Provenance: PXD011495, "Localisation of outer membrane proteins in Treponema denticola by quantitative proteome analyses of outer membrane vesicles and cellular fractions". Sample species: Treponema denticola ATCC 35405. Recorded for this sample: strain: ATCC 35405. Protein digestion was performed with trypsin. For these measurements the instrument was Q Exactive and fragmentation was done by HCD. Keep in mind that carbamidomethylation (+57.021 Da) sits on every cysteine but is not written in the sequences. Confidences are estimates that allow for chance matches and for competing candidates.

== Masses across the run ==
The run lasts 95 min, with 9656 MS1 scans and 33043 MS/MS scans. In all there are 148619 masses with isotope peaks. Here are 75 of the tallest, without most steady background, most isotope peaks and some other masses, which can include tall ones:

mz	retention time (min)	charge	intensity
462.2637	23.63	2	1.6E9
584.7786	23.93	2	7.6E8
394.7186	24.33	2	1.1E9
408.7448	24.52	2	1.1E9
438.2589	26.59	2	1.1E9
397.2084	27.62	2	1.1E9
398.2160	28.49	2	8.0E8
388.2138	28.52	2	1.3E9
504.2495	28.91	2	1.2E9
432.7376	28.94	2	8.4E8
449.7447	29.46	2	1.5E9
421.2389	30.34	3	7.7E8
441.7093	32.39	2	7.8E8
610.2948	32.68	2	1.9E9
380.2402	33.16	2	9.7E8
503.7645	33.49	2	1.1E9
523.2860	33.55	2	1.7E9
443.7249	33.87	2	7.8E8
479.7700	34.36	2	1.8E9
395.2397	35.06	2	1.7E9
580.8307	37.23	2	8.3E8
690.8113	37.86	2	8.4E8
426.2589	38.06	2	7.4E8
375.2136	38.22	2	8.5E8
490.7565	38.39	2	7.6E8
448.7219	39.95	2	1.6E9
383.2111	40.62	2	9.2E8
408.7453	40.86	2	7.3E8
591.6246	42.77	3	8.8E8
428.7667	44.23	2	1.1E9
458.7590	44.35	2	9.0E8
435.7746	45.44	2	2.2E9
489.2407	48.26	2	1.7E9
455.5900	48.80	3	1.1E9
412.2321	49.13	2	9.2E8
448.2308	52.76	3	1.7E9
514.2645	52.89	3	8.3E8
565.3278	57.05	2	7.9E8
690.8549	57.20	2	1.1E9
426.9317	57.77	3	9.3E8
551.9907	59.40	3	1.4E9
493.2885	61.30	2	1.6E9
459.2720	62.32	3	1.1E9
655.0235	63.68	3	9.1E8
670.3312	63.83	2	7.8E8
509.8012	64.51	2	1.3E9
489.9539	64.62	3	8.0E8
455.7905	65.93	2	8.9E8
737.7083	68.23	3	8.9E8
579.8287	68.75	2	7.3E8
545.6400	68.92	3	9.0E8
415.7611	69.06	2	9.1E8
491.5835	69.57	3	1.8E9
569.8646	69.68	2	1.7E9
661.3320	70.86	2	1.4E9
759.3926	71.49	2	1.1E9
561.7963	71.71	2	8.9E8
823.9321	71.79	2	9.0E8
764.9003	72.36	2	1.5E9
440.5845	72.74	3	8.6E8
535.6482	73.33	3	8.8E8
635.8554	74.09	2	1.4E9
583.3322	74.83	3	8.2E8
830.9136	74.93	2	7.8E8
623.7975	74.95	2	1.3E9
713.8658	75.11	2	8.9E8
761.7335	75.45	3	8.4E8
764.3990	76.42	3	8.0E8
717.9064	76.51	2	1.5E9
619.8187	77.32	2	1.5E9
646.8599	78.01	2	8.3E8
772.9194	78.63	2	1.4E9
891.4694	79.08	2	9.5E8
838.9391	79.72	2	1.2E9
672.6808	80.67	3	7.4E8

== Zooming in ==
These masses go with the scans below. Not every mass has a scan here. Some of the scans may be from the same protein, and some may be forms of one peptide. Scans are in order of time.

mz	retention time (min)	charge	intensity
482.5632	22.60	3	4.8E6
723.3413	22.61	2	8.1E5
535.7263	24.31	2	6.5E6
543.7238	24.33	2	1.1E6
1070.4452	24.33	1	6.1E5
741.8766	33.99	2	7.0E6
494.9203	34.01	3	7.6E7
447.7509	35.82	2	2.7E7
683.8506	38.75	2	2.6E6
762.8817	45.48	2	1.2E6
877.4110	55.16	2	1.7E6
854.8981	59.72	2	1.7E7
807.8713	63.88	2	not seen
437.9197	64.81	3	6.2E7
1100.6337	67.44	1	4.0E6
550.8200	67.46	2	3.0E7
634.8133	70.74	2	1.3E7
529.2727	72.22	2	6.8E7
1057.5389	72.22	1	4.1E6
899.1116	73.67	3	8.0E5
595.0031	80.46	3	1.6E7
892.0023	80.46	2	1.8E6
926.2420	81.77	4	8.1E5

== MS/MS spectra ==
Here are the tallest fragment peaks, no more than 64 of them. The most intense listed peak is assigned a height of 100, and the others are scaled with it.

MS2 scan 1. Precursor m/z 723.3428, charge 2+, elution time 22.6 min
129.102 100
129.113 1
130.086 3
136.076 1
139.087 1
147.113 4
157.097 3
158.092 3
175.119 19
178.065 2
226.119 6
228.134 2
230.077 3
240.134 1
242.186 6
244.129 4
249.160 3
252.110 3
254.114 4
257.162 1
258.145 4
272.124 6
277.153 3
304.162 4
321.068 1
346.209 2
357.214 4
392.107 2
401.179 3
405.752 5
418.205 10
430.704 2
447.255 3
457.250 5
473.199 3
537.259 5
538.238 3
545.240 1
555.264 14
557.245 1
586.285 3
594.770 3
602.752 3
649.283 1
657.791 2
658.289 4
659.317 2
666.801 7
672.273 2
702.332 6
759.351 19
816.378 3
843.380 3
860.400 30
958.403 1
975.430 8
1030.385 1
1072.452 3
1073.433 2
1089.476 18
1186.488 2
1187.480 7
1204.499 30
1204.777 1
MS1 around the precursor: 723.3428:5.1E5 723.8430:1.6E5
Rank 1: LKDNDTGFHNER - high
Protein: HD domain protein (TDE_1467, Q73MP1)
Explained peaks:
m/z 175.119: y1
m/z 304.162: y2
m/z 418.205: y3
m/z 555.264: y4
m/z 702.332: y5
m/z 759.351: y6
m/z 860.400: y7
m/z 430.704: y7(2+)
m/z 975.430: y8
m/z 1089.476: y9
m/z 545.240: y9(2+)
m/z 1204.499: y10
m/z 602.752: y10(2+)
m/z 666.801: y11(2+)
m/z 242.186: b2
m/z 357.214: b3
m/z 586.285: b5
m/z 158.092: y1-NH3
m/z 401.179: y3-NH3
m/z 537.259: y4-H2O
m/z 538.238: y4-NH3
m/z 843.380: y7-NH3
m/z 958.403: y8-NH3
m/z 1072.452: y9-NH3
m/z 1186.488: y10-H2O
m/z 1187.480: y10-NH3
m/z 657.791: y11-H2O(2+)
m/z 658.289: y11-NH3(2+)
m/z 230.077: DN internal
m/z 244.129: KD internal
m/z 252.110: HN internal
m/z 473.199: KDND internal
m/z 129.113: imm. R

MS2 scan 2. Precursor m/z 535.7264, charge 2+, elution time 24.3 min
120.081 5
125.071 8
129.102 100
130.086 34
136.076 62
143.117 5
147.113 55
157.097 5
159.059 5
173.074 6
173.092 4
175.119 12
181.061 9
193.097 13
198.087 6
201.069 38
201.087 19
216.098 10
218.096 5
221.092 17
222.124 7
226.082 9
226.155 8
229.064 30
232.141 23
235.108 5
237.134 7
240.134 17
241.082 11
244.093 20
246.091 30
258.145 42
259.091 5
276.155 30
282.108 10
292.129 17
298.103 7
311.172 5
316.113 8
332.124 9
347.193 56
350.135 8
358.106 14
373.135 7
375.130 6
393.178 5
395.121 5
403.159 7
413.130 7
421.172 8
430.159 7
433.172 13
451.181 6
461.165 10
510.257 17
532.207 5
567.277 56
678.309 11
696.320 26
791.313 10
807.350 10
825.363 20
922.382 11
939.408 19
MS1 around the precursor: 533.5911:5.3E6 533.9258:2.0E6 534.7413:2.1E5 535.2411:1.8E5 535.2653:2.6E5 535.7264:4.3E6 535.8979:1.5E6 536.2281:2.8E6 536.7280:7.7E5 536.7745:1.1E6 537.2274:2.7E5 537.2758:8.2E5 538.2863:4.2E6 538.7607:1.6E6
Rank 1: MNEEGYAEK - high
Protein: 3-hydroxyacid dehydrogenase family protein (TDE_1000, Q73P00)
Explained peaks:
m/z 147.113: y1
m/z 276.155: y2
m/z 347.193: y3
m/z 510.257: y4
m/z 567.277: y5
m/z 696.320: y6
m/z 825.363: y7
m/z 939.408: y8
m/z 246.091: b2
m/z 375.130: b3
m/z 129.102: y1-H2O
m/z 130.086: y1-NH3
m/z 258.145: y2-H2O
m/z 678.309: y6-H2O
m/z 807.350: y7-H2O
m/z 922.382: y8-NH3
m/z 229.064: b2-NH3
m/z 358.106: b3-NH3
m/z 218.096: a2
m/z 173.092: AE-CO internal
m/z 193.097: GY-CO internal
m/z 201.087: AE internal
m/z 216.098: NE-CO internal
m/z 221.092: GY internal
m/z 226.082: NE-H2O internal
m/z 235.108: YA internal
m/z 241.082: EE-H2O internal
m/z 244.093: NE internal
m/z 259.091: EE internal
m/z 292.129: GYA internal
m/z 298.103: EEG-H2O internal
m/z 316.113: EEG internal
m/z 332.124: EGY-H2O internal
m/z 350.135: EGY internal
m/z 373.135: NEE internal
m/z 421.172: EGYA internal
m/z 430.159: NEEG internal
m/z 136.076: imm. Y

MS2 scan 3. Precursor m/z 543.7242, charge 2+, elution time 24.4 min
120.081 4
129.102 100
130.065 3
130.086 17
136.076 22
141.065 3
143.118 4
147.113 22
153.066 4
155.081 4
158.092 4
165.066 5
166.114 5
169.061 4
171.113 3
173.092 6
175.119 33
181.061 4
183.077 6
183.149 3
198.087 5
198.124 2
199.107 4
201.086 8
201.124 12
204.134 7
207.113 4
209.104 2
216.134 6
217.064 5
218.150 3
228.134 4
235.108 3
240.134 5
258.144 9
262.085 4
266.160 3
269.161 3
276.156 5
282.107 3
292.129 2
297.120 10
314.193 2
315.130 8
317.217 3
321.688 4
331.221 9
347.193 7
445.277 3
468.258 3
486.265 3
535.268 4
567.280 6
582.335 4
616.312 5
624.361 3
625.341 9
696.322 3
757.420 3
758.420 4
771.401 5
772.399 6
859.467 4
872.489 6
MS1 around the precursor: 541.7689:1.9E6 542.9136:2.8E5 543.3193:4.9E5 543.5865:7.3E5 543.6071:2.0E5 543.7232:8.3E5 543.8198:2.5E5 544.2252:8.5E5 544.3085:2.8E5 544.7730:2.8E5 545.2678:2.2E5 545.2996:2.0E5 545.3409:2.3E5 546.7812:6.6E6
Against scan 2, the neutral mass is about 16.00 Da heavier. The peaks in common include that scan's y1, y2, y3, y5 and y6. Shifted by that mass: that scan's b2 to 262.085.
Rank 1: M(ox)NEEGYAEK - high
Protein: 3-hydroxyacid dehydrogenase family protein (TDE_1000, Q73P00)
Explained peaks:
m/z 147.113: y1
m/z 276.156: y2
m/z 347.193: y3
m/z 567.280: y5
m/z 696.322: y6
m/z 262.085: b2
m/z 129.102: y1-H2O
m/z 130.086: y1-NH3
m/z 258.144: y2-H2O
m/z 198.087: b2-CH4SO
m/z 292.129: GYA internal
m/z 136.076: imm. Y

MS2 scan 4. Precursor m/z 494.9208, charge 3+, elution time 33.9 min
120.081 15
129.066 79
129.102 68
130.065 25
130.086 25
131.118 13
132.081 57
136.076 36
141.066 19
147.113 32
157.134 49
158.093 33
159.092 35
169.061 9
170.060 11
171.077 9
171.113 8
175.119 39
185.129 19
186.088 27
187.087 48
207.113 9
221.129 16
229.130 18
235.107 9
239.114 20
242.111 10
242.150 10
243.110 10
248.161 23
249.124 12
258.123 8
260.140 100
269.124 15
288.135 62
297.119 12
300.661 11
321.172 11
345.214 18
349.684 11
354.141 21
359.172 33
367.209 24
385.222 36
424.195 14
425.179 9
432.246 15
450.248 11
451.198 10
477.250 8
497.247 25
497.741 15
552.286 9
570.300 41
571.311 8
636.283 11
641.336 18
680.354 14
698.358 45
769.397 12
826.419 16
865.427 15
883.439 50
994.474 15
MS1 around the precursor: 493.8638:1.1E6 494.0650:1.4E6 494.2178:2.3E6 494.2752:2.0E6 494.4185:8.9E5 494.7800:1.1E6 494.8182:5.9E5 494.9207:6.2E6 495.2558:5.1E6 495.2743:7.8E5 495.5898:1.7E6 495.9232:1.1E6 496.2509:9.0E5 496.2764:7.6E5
Rank 1: TWALQGGAGAGQHTK - high
Protein: 3-hydroxyacid dehydrogenase family protein (TDE_1000, Q73P00)
Explained peaks:
m/z 147.113: y1
m/z 248.161: y2
m/z 385.222: y3
m/z 570.300: y5
m/z 641.336: y6
m/z 321.172: y6(2+)
m/z 698.358: y7
m/z 349.684: y7(2+)
m/z 769.397: y8
m/z 826.419: y9
m/z 883.439: y10
m/z 288.135: b2
m/z 359.172: b3
m/z 129.102: y1-H2O
m/z 130.086: y1-NH3
m/z 367.209: y3-H2O
m/z 552.286: y5-H2O
m/z 680.354: y7-H2O
m/z 865.427: y10-H2O
m/z 994.474: y11-NH3
m/z 497.247: y11-H2O(2+)
m/z 497.741: y11-NH3(2+)
m/z 260.140: a2
m/z 129.066: GA internal
m/z 157.134: AL-CO internal
m/z 158.093: QG-CO internal
m/z 185.129: AL internal
m/z 186.088: QG internal
m/z 239.114: HT internal
m/z 242.150: LQ internal
m/z 243.110: QGG internal
m/z 258.123: WA internal
m/z 424.195: GQHT internal
m/z 159.092: imm. W

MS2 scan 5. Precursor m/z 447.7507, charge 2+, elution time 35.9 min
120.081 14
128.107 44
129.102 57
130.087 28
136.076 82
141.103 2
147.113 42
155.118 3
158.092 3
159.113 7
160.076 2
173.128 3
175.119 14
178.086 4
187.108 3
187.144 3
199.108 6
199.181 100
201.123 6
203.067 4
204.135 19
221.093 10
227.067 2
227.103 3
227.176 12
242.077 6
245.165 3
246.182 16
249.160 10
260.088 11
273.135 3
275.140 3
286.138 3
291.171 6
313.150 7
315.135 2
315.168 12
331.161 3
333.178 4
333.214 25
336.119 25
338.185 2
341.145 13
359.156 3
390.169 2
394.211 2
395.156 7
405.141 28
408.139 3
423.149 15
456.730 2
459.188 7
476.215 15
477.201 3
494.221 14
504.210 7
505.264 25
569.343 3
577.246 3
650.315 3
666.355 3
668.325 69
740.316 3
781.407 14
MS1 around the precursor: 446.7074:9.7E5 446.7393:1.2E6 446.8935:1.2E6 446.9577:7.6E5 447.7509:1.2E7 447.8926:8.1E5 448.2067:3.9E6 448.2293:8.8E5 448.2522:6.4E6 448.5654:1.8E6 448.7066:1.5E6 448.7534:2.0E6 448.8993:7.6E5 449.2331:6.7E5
Rank 1: IIYGDSVK - high
Protein: Uncharacterized protein (TDE_0457, Q73QI6)
Explained peaks:
m/z 147.113: y1
m/z 246.182: y2
m/z 333.214: y3
m/z 505.264: y5
m/z 668.325: y6
m/z 781.407: y7
m/z 227.176: b2
m/z 129.102: y1-H2O
m/z 130.087: y1-NH3
m/z 650.315: y6-H2O
m/z 199.181: a2
m/z 159.113: SV-CO internal
m/z 187.108: SV internal
m/z 203.067: DS internal
m/z 221.093: YG internal
m/z 242.077: GDS-H2O internal
m/z 260.088: GDS internal
m/z 336.119: YGD internal
m/z 359.156: GDSV internal
m/z 423.149: YGDS internal
m/z 136.076: imm. Y

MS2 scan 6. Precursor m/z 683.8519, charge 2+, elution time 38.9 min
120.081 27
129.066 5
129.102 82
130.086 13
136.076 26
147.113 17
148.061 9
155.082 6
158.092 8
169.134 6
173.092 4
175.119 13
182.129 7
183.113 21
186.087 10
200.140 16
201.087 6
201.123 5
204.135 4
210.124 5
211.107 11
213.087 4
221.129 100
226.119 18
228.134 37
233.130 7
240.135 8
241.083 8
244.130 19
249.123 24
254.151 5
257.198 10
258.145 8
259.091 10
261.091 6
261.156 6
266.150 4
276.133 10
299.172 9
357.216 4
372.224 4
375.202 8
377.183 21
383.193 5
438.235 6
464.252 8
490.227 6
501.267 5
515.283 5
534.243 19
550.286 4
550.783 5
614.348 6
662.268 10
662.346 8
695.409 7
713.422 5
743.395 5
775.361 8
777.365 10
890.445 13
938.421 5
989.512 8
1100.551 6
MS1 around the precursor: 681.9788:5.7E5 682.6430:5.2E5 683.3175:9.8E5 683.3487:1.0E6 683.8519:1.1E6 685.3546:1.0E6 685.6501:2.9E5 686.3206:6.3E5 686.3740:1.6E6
Rank 1: TFQVLDKKEEE isolated at M+1 - high
Protein: Uncharacterized protein (TDE_0457, Q73QI6)
Explained peaks:
m/z 148.061: y1
m/z 534.243: y4
m/z 662.346: y5
m/z 777.365: y6
m/z 890.445: y7
m/z 989.512: y8
m/z 249.123: b2
m/z 377.183: b3
m/z 259.091: y2-H2O
m/z 1100.551: y9-NH3
m/z 550.286: y9-H2O(2+)
m/z 550.783: y9-NH3(2+)
m/z 221.129: a2
m/z 357.216: LDK internal
m/z 372.224: DKK internal
m/z 375.202: FQV internal
m/z 501.267: DKKE internal
m/z 515.283: KKEE internal
m/z 120.081: imm. F

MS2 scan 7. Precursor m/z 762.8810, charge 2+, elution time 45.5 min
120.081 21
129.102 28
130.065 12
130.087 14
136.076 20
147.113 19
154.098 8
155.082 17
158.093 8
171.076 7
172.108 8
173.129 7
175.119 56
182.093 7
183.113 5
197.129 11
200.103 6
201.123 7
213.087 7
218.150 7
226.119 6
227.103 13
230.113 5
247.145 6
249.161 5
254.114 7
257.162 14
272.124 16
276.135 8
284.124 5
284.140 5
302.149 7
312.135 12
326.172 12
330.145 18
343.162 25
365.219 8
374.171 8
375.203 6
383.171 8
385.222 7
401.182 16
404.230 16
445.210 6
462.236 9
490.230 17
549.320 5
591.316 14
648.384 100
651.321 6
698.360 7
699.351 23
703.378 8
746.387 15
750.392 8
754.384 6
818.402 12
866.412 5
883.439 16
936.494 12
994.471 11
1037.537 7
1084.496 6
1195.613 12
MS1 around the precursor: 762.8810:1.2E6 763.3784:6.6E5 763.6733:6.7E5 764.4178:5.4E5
Compared with scan 4, the neutral mass is about 42.01 Da heavier. The peaks in common include scan 4's y1, y3, y7 and y10. Moved by the same mass: scan 4's b2 to 330.145, b3 to 401.182.
Rank 1: (ac)-TWALQGGAGAGQHTK - medium
Protein: 3-hydroxyacid dehydrogenase family protein (TDE_1000, Q73P00), if the peptide is right
Explained peaks:
m/z 147.113: y1
m/z 385.222: y3
m/z 698.360: y7
m/z 883.439: y10
m/z 1195.613: y13
m/z 330.145: b2
m/z 401.182: b3
m/z 699.351: b6
m/z 129.102: y1-H2O
m/z 130.087: y1-NH3
m/z 312.135: b2-H2O
m/z 383.171: b3-H2O
m/z 866.412: b9-H2O
m/z 994.471: b11-H2O
m/z 302.149: a2
m/z 200.103: AGA internal

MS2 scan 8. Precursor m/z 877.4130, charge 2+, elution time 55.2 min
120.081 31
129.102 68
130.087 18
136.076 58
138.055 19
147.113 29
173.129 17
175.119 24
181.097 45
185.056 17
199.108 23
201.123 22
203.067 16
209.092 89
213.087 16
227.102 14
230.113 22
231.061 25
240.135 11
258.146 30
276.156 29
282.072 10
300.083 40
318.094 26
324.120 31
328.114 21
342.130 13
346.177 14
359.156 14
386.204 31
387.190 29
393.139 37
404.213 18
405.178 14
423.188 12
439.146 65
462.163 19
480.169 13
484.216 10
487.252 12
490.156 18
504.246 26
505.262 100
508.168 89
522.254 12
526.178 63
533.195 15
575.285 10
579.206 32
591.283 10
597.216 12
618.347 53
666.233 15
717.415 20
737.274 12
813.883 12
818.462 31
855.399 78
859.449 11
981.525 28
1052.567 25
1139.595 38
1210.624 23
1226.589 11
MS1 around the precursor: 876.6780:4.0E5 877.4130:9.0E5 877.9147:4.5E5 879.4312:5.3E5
Rank 1: EPDDSASAYTVITQEK - high
Protein: Uncharacterized protein (TDE_0457, Q73QI6)
Explained peaks:
m/z 147.113: y1
m/z 276.156: y2
m/z 404.213: y3
m/z 505.262: y4
m/z 618.347: y5
m/z 717.415: y6
m/z 818.462: y7
m/z 981.525: y8
m/z 1052.567: y9
m/z 1139.595: y10
m/z 1210.624: y11
m/z 227.102: b2
m/z 342.130: b3
m/z 129.102: y1-H2O
m/z 130.087: y1-NH3
m/z 258.146: y2-H2O
m/z 386.204: y3-H2O
m/z 387.190: y3-NH3
m/z 487.252: y4-H2O
m/z 209.092: b2-H2O
m/z 324.120: b3-H2O
m/z 439.146: b4-H2O
m/z 526.178: b5-H2O
m/z 597.216: b6-H2O
m/z 199.108: a2
m/z 173.129: TV-CO internal
m/z 185.056: DS-H2O internal
m/z 201.123: TV internal
m/z 203.067: DS internal
m/z 213.087: PD internal
m/z 230.113: TQ internal
m/z 231.061: DD internal
m/z 300.083: DDS-H2O internal
m/z 318.094: DDS internal
m/z 328.114: PDD internal
m/z 359.156: TQE internal
m/z 423.188: SAYT internal
m/z 136.076: imm. Y

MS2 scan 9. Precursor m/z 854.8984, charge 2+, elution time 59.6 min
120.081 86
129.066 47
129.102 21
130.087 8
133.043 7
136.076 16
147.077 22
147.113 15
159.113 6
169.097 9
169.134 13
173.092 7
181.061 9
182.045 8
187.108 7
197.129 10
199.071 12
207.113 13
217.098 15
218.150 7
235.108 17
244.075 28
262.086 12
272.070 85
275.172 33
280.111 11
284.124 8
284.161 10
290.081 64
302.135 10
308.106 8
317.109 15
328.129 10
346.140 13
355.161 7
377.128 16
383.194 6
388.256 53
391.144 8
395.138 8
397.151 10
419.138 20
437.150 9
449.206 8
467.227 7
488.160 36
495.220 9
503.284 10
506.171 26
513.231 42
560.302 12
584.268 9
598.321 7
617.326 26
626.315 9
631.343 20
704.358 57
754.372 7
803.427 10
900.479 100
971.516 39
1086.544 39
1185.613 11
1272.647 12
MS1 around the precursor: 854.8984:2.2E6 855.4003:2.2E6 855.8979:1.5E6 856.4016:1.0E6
Rank 1: ECFSVDAPVSGGDIGAK - high
Protein: 3-hydroxyacid dehydrogenase family protein (TDE_1000, Q73P00)
Explained peaks:
m/z 147.113: y1
m/z 218.150: y2
m/z 275.172: y3
m/z 388.256: y4
m/z 503.284: y5
m/z 560.302: y6
m/z 617.326: y7
m/z 704.358: y8
m/z 803.427: y9
m/z 900.479: y10
m/z 971.516: y11
m/z 1086.544: y12
m/z 1185.613: y13
m/z 1272.647: y14
m/z 290.081: b2
m/z 437.150: b3
m/z 129.102: y1-H2O
m/z 130.087: y1-NH3
m/z 272.070: b2-H2O
m/z 419.138: b3-H2O
m/z 506.171: b4-H2O
m/z 262.086: a2
m/z 129.066: GA internal
m/z 159.113: SV-CO internal
m/z 169.097: AP internal
m/z 169.134: PV-CO internal
m/z 187.108: SV internal
m/z 197.129: PV internal
m/z 207.113: FS-CO internal
m/z 217.098: FS-H2O internal
m/z 235.108: FS internal
m/z 280.111: CF-CO internal
m/z 284.124: DAP internal
m/z 284.161: PVS internal
m/z 302.135: SVD internal
m/z 308.106: CF internal
m/z 317.109: SGGD internal
m/z 377.128: CFS-H2O internal
m/z 383.194: VDAP internal
m/z 395.138: CFS internal
m/z 449.206: FSVD internal
m/z 513.231: PVSGGD internal
m/z 120.081: imm. F
m/z 133.043: imm. C(cam)

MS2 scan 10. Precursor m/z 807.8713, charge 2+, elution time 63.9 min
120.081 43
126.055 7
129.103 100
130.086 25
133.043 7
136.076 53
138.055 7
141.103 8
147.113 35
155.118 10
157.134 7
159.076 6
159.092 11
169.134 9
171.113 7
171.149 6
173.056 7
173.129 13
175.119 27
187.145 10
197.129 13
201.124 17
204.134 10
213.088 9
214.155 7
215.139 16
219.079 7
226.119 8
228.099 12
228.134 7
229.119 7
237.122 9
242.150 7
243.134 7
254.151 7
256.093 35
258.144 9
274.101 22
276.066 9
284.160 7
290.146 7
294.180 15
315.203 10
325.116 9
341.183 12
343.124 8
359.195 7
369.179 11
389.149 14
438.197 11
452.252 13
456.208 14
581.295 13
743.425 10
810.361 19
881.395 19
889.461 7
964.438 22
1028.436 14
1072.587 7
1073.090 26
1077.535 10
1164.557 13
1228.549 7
Rank 1: N(deam)GTLSIM(ox)AGGDESAFK - high
Protein: 3-hydroxyacid dehydrogenase family protein (TDE_1000, Q73P00)
Explained peaks:
m/z 147.113: y1
m/z 294.180: y2
m/z 452.252: y4
m/z 581.295: y5
m/z 810.361: y8
m/z 881.395: y9
m/z 1028.436: y10
m/z 1228.549: y12
m/z 173.056: b2
m/z 274.101: b3
m/z 129.103: y1-H2O
m/z 130.086: y1-NH3
m/z 964.438: y10-CH4SO
m/z 1164.557: y12-CH4SO
m/z 256.093: b3-H2O
m/z 369.179: b4-H2O
m/z 456.208: b5-H2O
m/z 359.195: GTLS internal
m/z 120.081: imm. F

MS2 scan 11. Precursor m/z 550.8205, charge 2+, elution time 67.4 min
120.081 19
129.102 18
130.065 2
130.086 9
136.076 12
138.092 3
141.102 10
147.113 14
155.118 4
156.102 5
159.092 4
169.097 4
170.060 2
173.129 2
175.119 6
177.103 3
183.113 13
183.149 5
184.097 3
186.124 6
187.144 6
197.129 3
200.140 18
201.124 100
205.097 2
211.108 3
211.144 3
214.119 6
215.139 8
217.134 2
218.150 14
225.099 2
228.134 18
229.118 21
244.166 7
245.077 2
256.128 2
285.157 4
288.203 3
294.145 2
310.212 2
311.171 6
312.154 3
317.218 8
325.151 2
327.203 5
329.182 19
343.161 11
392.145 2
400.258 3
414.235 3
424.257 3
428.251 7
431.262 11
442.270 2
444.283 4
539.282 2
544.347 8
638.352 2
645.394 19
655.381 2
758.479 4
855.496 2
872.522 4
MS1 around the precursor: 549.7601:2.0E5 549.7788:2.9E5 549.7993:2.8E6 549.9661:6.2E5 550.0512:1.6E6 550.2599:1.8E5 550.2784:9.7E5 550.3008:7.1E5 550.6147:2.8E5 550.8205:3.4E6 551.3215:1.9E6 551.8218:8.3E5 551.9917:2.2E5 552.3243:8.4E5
Rank 1: DLNITLNVAK - high
Protein: 3-hydroxyacid dehydrogenase family protein (TDE_1000, Q73P00)
Explained peaks:
m/z 147.113: y1
m/z 218.150: y2
m/z 317.218: y3
m/z 431.262: y4
m/z 544.347: y5
m/z 645.394: y6
m/z 758.479: y7
m/z 872.522: y8
m/z 229.118: b2
m/z 343.161: b3
m/z 129.102: y1-H2O
m/z 130.086: y1-NH3
m/z 200.140: y2-H2O
m/z 414.235: y4-NH3
m/z 855.496: y8-NH3
m/z 428.251: y8-NH3(2+)
m/z 211.108: b2-H2O
m/z 325.151: b3-H2O
m/z 539.282: b5-H2O
m/z 201.124: a2
m/z 186.124: NV-CO internal
m/z 187.144: IT-CO internal
m/z 197.129: IT-H2O internal
m/z 214.119: NV internal
m/z 215.139: IT internal
m/z 228.134: LN internal
m/z 285.157: NVA internal
m/z 311.171: NIT-H2O internal
m/z 327.203: LNV internal
m/z 329.182: NIT internal
m/z 442.270: LNIT internal

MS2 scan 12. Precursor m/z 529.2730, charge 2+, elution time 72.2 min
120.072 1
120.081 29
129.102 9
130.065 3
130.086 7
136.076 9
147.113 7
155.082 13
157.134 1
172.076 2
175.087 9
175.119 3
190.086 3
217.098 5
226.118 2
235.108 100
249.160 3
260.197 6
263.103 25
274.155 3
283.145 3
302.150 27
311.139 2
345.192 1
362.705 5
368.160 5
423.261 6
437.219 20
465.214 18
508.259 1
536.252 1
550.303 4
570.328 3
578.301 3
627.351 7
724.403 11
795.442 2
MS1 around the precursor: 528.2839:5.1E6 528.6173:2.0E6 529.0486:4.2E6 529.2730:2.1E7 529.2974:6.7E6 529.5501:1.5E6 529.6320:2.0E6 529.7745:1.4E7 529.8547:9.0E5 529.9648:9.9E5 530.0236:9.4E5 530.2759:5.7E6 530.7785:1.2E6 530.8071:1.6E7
Rank 1: DFAPGFYIK - high
Protein: 3-hydroxyacid dehydrogenase family protein (TDE_1000, Q73P00)
Explained peaks:
m/z 147.113: y1
m/z 260.197: y2
m/z 423.261: y3
m/z 570.328: y4
m/z 627.351: y5
m/z 724.403: y6
m/z 362.705: y6(2+)
m/z 795.442: y7
m/z 263.103: b2
m/z 129.102: y1-H2O
m/z 130.086: y1-NH3
m/z 235.108: a2
m/z 155.082: PG internal
m/z 226.118: APG internal
m/z 283.145: FY-CO internal
m/z 302.150: PGF internal
m/z 311.139: FY internal
m/z 368.160: GFY internal
m/z 465.214: PGFY internal
m/z 578.301: PGFYI internal
m/z 120.081: imm. F
m/z 136.076: imm. Y

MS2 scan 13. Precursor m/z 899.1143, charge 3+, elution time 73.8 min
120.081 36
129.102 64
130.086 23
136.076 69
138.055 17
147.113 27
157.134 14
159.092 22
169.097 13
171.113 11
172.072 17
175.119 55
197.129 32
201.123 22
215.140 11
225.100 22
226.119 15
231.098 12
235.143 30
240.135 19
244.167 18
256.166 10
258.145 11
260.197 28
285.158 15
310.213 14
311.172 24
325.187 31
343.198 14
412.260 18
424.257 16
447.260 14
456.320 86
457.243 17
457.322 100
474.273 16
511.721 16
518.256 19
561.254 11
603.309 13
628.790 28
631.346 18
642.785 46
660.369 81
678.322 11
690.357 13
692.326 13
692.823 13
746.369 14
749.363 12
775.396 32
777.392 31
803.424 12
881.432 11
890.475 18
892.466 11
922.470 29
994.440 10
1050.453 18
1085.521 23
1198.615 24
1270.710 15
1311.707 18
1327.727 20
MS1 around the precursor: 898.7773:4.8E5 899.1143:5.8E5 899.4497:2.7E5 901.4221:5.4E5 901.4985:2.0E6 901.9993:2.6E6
Rank 1: not identified

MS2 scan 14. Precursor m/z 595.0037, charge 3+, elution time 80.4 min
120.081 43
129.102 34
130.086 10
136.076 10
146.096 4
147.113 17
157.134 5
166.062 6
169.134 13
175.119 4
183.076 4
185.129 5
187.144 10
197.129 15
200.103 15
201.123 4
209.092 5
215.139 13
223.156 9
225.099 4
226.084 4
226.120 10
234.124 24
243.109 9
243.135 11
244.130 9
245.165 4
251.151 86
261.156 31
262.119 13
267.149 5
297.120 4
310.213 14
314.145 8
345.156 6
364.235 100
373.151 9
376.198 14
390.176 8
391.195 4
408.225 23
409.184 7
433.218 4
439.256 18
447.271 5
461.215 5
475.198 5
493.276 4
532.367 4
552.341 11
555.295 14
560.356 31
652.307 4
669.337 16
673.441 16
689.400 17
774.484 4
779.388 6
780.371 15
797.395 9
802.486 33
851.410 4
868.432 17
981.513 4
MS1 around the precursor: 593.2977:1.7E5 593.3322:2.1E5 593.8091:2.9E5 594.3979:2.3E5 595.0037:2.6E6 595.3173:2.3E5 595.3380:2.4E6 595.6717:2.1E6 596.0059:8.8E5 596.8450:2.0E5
Rank 1: LHIPVLELAQNFFNK - high
Protein: 3-hydroxyacid dehydrogenase family protein (TDE_1000, Q73P00)
Explained peaks:
m/z 147.113: y1
m/z 261.156: y2
m/z 408.225: y3
m/z 555.295: y4
m/z 669.337: y5
m/z 797.395: y6
m/z 868.432: y7
m/z 981.513: y8
m/z 251.151: b2
m/z 364.235: b3
m/z 560.356: b5
m/z 673.441: b6
m/z 802.486: b7
m/z 129.102: y1-H2O
m/z 130.086: y1-NH3
m/z 244.130: y2-NH3
m/z 391.195: y3-NH3
m/z 652.307: y5-NH3
m/z 780.371: y6-NH3
m/z 851.410: y7-NH3
m/z 223.156: a2
m/z 774.484: a7
m/z 157.134: LA-CO internal
m/z 169.134: PV-CO internal
m/z 185.129: LA internal
m/z 197.129: PV internal
m/z 200.103: AQ internal
m/z 215.139: LE-CO internal
m/z 234.124: NF-CO internal
m/z 243.109: QN internal
m/z 243.135: LE internal
m/z 262.119: NF internal
m/z 310.213: IPV internal
m/z 314.145: AQN internal
m/z 390.176: QNF internal
m/z 409.184: NFF internal
m/z 439.256: PVLE internal
m/z 447.271: HIPV internal
m/z 461.215: AQNF internal
m/z 552.341: PVLEL internal
m/z 120.081: imm. F

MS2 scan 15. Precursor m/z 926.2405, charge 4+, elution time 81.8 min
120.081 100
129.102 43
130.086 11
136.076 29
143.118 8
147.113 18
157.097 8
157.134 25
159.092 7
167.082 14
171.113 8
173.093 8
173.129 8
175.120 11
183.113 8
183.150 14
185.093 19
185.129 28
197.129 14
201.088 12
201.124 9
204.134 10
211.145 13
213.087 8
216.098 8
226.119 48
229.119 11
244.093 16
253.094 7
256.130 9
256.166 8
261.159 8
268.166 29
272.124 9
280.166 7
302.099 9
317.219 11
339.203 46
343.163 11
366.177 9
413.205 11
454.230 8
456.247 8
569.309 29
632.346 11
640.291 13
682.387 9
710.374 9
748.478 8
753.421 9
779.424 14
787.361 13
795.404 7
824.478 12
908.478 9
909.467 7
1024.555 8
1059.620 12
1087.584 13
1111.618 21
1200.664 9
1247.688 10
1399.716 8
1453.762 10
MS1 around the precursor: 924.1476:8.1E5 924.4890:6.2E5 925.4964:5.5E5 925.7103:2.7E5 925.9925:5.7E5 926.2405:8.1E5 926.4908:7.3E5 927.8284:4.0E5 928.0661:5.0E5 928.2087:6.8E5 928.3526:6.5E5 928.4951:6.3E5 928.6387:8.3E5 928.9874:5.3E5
Rank 1: ALAEALFKENLFPQIDADFIDNISSLAAIHDIGK isolated at M+2 - fairly high
Protein: HD domain protein (TDE_1467, Q73MP1)
Explained peaks:
m/z 147.113: y1
m/z 204.134: y2
m/z 317.219: y3
m/z 569.309: y5
m/z 682.387: y6
m/z 753.421: y7
m/z 824.478: y8
m/z 1111.618: y11
m/z 1453.762: y14
m/z 185.129: b2
m/z 256.166: b3
m/z 456.247: b5
m/z 1087.584: b10
m/z 1200.664: b11
m/z 129.102: y1-H2O
m/z 130.086: y1-NH3
m/z 157.134: a2
m/z 272.124: AEA internal
m/z 302.099: DAD internal
m/z 339.203: PQI internal
m/z 343.163: IDN internal
m/z 366.177: IHD internal
m/z 454.230: PQID internal
m/z 640.291: PQIDAD internal
m/z 120.081: imm. F

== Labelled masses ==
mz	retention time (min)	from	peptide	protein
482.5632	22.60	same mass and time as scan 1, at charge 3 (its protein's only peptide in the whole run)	LKDNDTGFHNER	HD domain protein (Q73MP1) (rests on one peptide)
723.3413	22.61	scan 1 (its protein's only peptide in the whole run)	LKDNDTGFHNER	HD domain protein (Q73MP1) (rests on one peptide)
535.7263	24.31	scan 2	MNEEGYAEK	3-hydroxyacid dehydrogenase family protein (Q73P00)
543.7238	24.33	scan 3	M(ox)NEEGYAEK	3-hydroxyacid dehydrogenase family protein (Q73P00)
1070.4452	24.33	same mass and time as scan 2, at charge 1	MNEEGYAEK	3-hydroxyacid dehydrogenase family protein (Q73P00)
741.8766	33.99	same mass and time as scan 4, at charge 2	TWALQGGAGAGQHTK	3-hydroxyacid dehydrogenase family protein (Q73P00)
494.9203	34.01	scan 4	TWALQGGAGAGQHTK	3-hydroxyacid dehydrogenase family protein (Q73P00)
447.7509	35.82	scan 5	IIYGDSVK	Uncharacterized protein (Q73QI6)
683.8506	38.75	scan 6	TFQVLDKKEEE isolated at M+1	Uncharacterized protein (Q73QI6)
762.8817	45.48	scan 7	(ac)-TWALQGGAGAGQHTK (uncertain)	3-hydroxyacid dehydrogenase family protein (Q73P00), if the peptide is right
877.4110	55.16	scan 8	EPDDSASAYTVITQEK	Uncharacterized protein (Q73QI6)
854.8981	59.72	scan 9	ECFSVDAPVSGGDIGAK	3-hydroxyacid dehydrogenase family protein (Q73P00)
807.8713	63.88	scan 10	N(deam)GTLSIM(ox)AGGDESAFK	3-hydroxyacid dehydrogenase family protein (Q73P00)
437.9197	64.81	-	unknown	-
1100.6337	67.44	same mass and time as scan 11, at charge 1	DLNITLNVAK	3-hydroxyacid dehydrogenase family protein (Q73P00)
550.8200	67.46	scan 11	DLNITLNVAK	3-hydroxyacid dehydrogenase family protein (Q73P00)
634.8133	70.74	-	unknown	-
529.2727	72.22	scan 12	DFAPGFYIK	3-hydroxyacid dehydrogenase family protein (Q73P00)
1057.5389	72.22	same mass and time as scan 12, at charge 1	DFAPGFYIK	3-hydroxyacid dehydrogenase family protein (Q73P00)
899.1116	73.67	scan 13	unknown	-
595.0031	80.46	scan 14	LHIPVLELAQNFFNK	3-hydroxyacid dehydrogenase family protein (Q73P00)
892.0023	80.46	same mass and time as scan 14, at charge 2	LHIPVLELAQNFFNK	3-hydroxyacid dehydrogenase family protein (Q73P00)
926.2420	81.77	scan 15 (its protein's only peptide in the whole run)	ALAEALFKENLFPQIDADFIDNISSLAAIHDIGK isolated at M+2	HD domain protein (Q73MP1) (rests on one peptide)

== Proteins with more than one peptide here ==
- Scans 1 and 15: 2 peptides of HD domain protein (TDE_1467, Q73MP1). These scans cover residues 197-208 and 215-248 of its 386 residues.
- Scans 2, 3, 4, 9, 10, 11, 12 and 14: 7 peptides of 3-hydroxyacid dehydrogenase family protein (TDE_1000, Q73P00). These scans cover residues 117-149, 161-175, 231-239, 244-253 and 257-280 of its 292 residues. Scan 7 may belong here too.
- Scans 5, 6 and 8: 3 peptides of Uncharacterized protein (TDE_0457, Q73QI6). These scans cover residues 51-58, 88-103 and 164-174 of its 174 residues.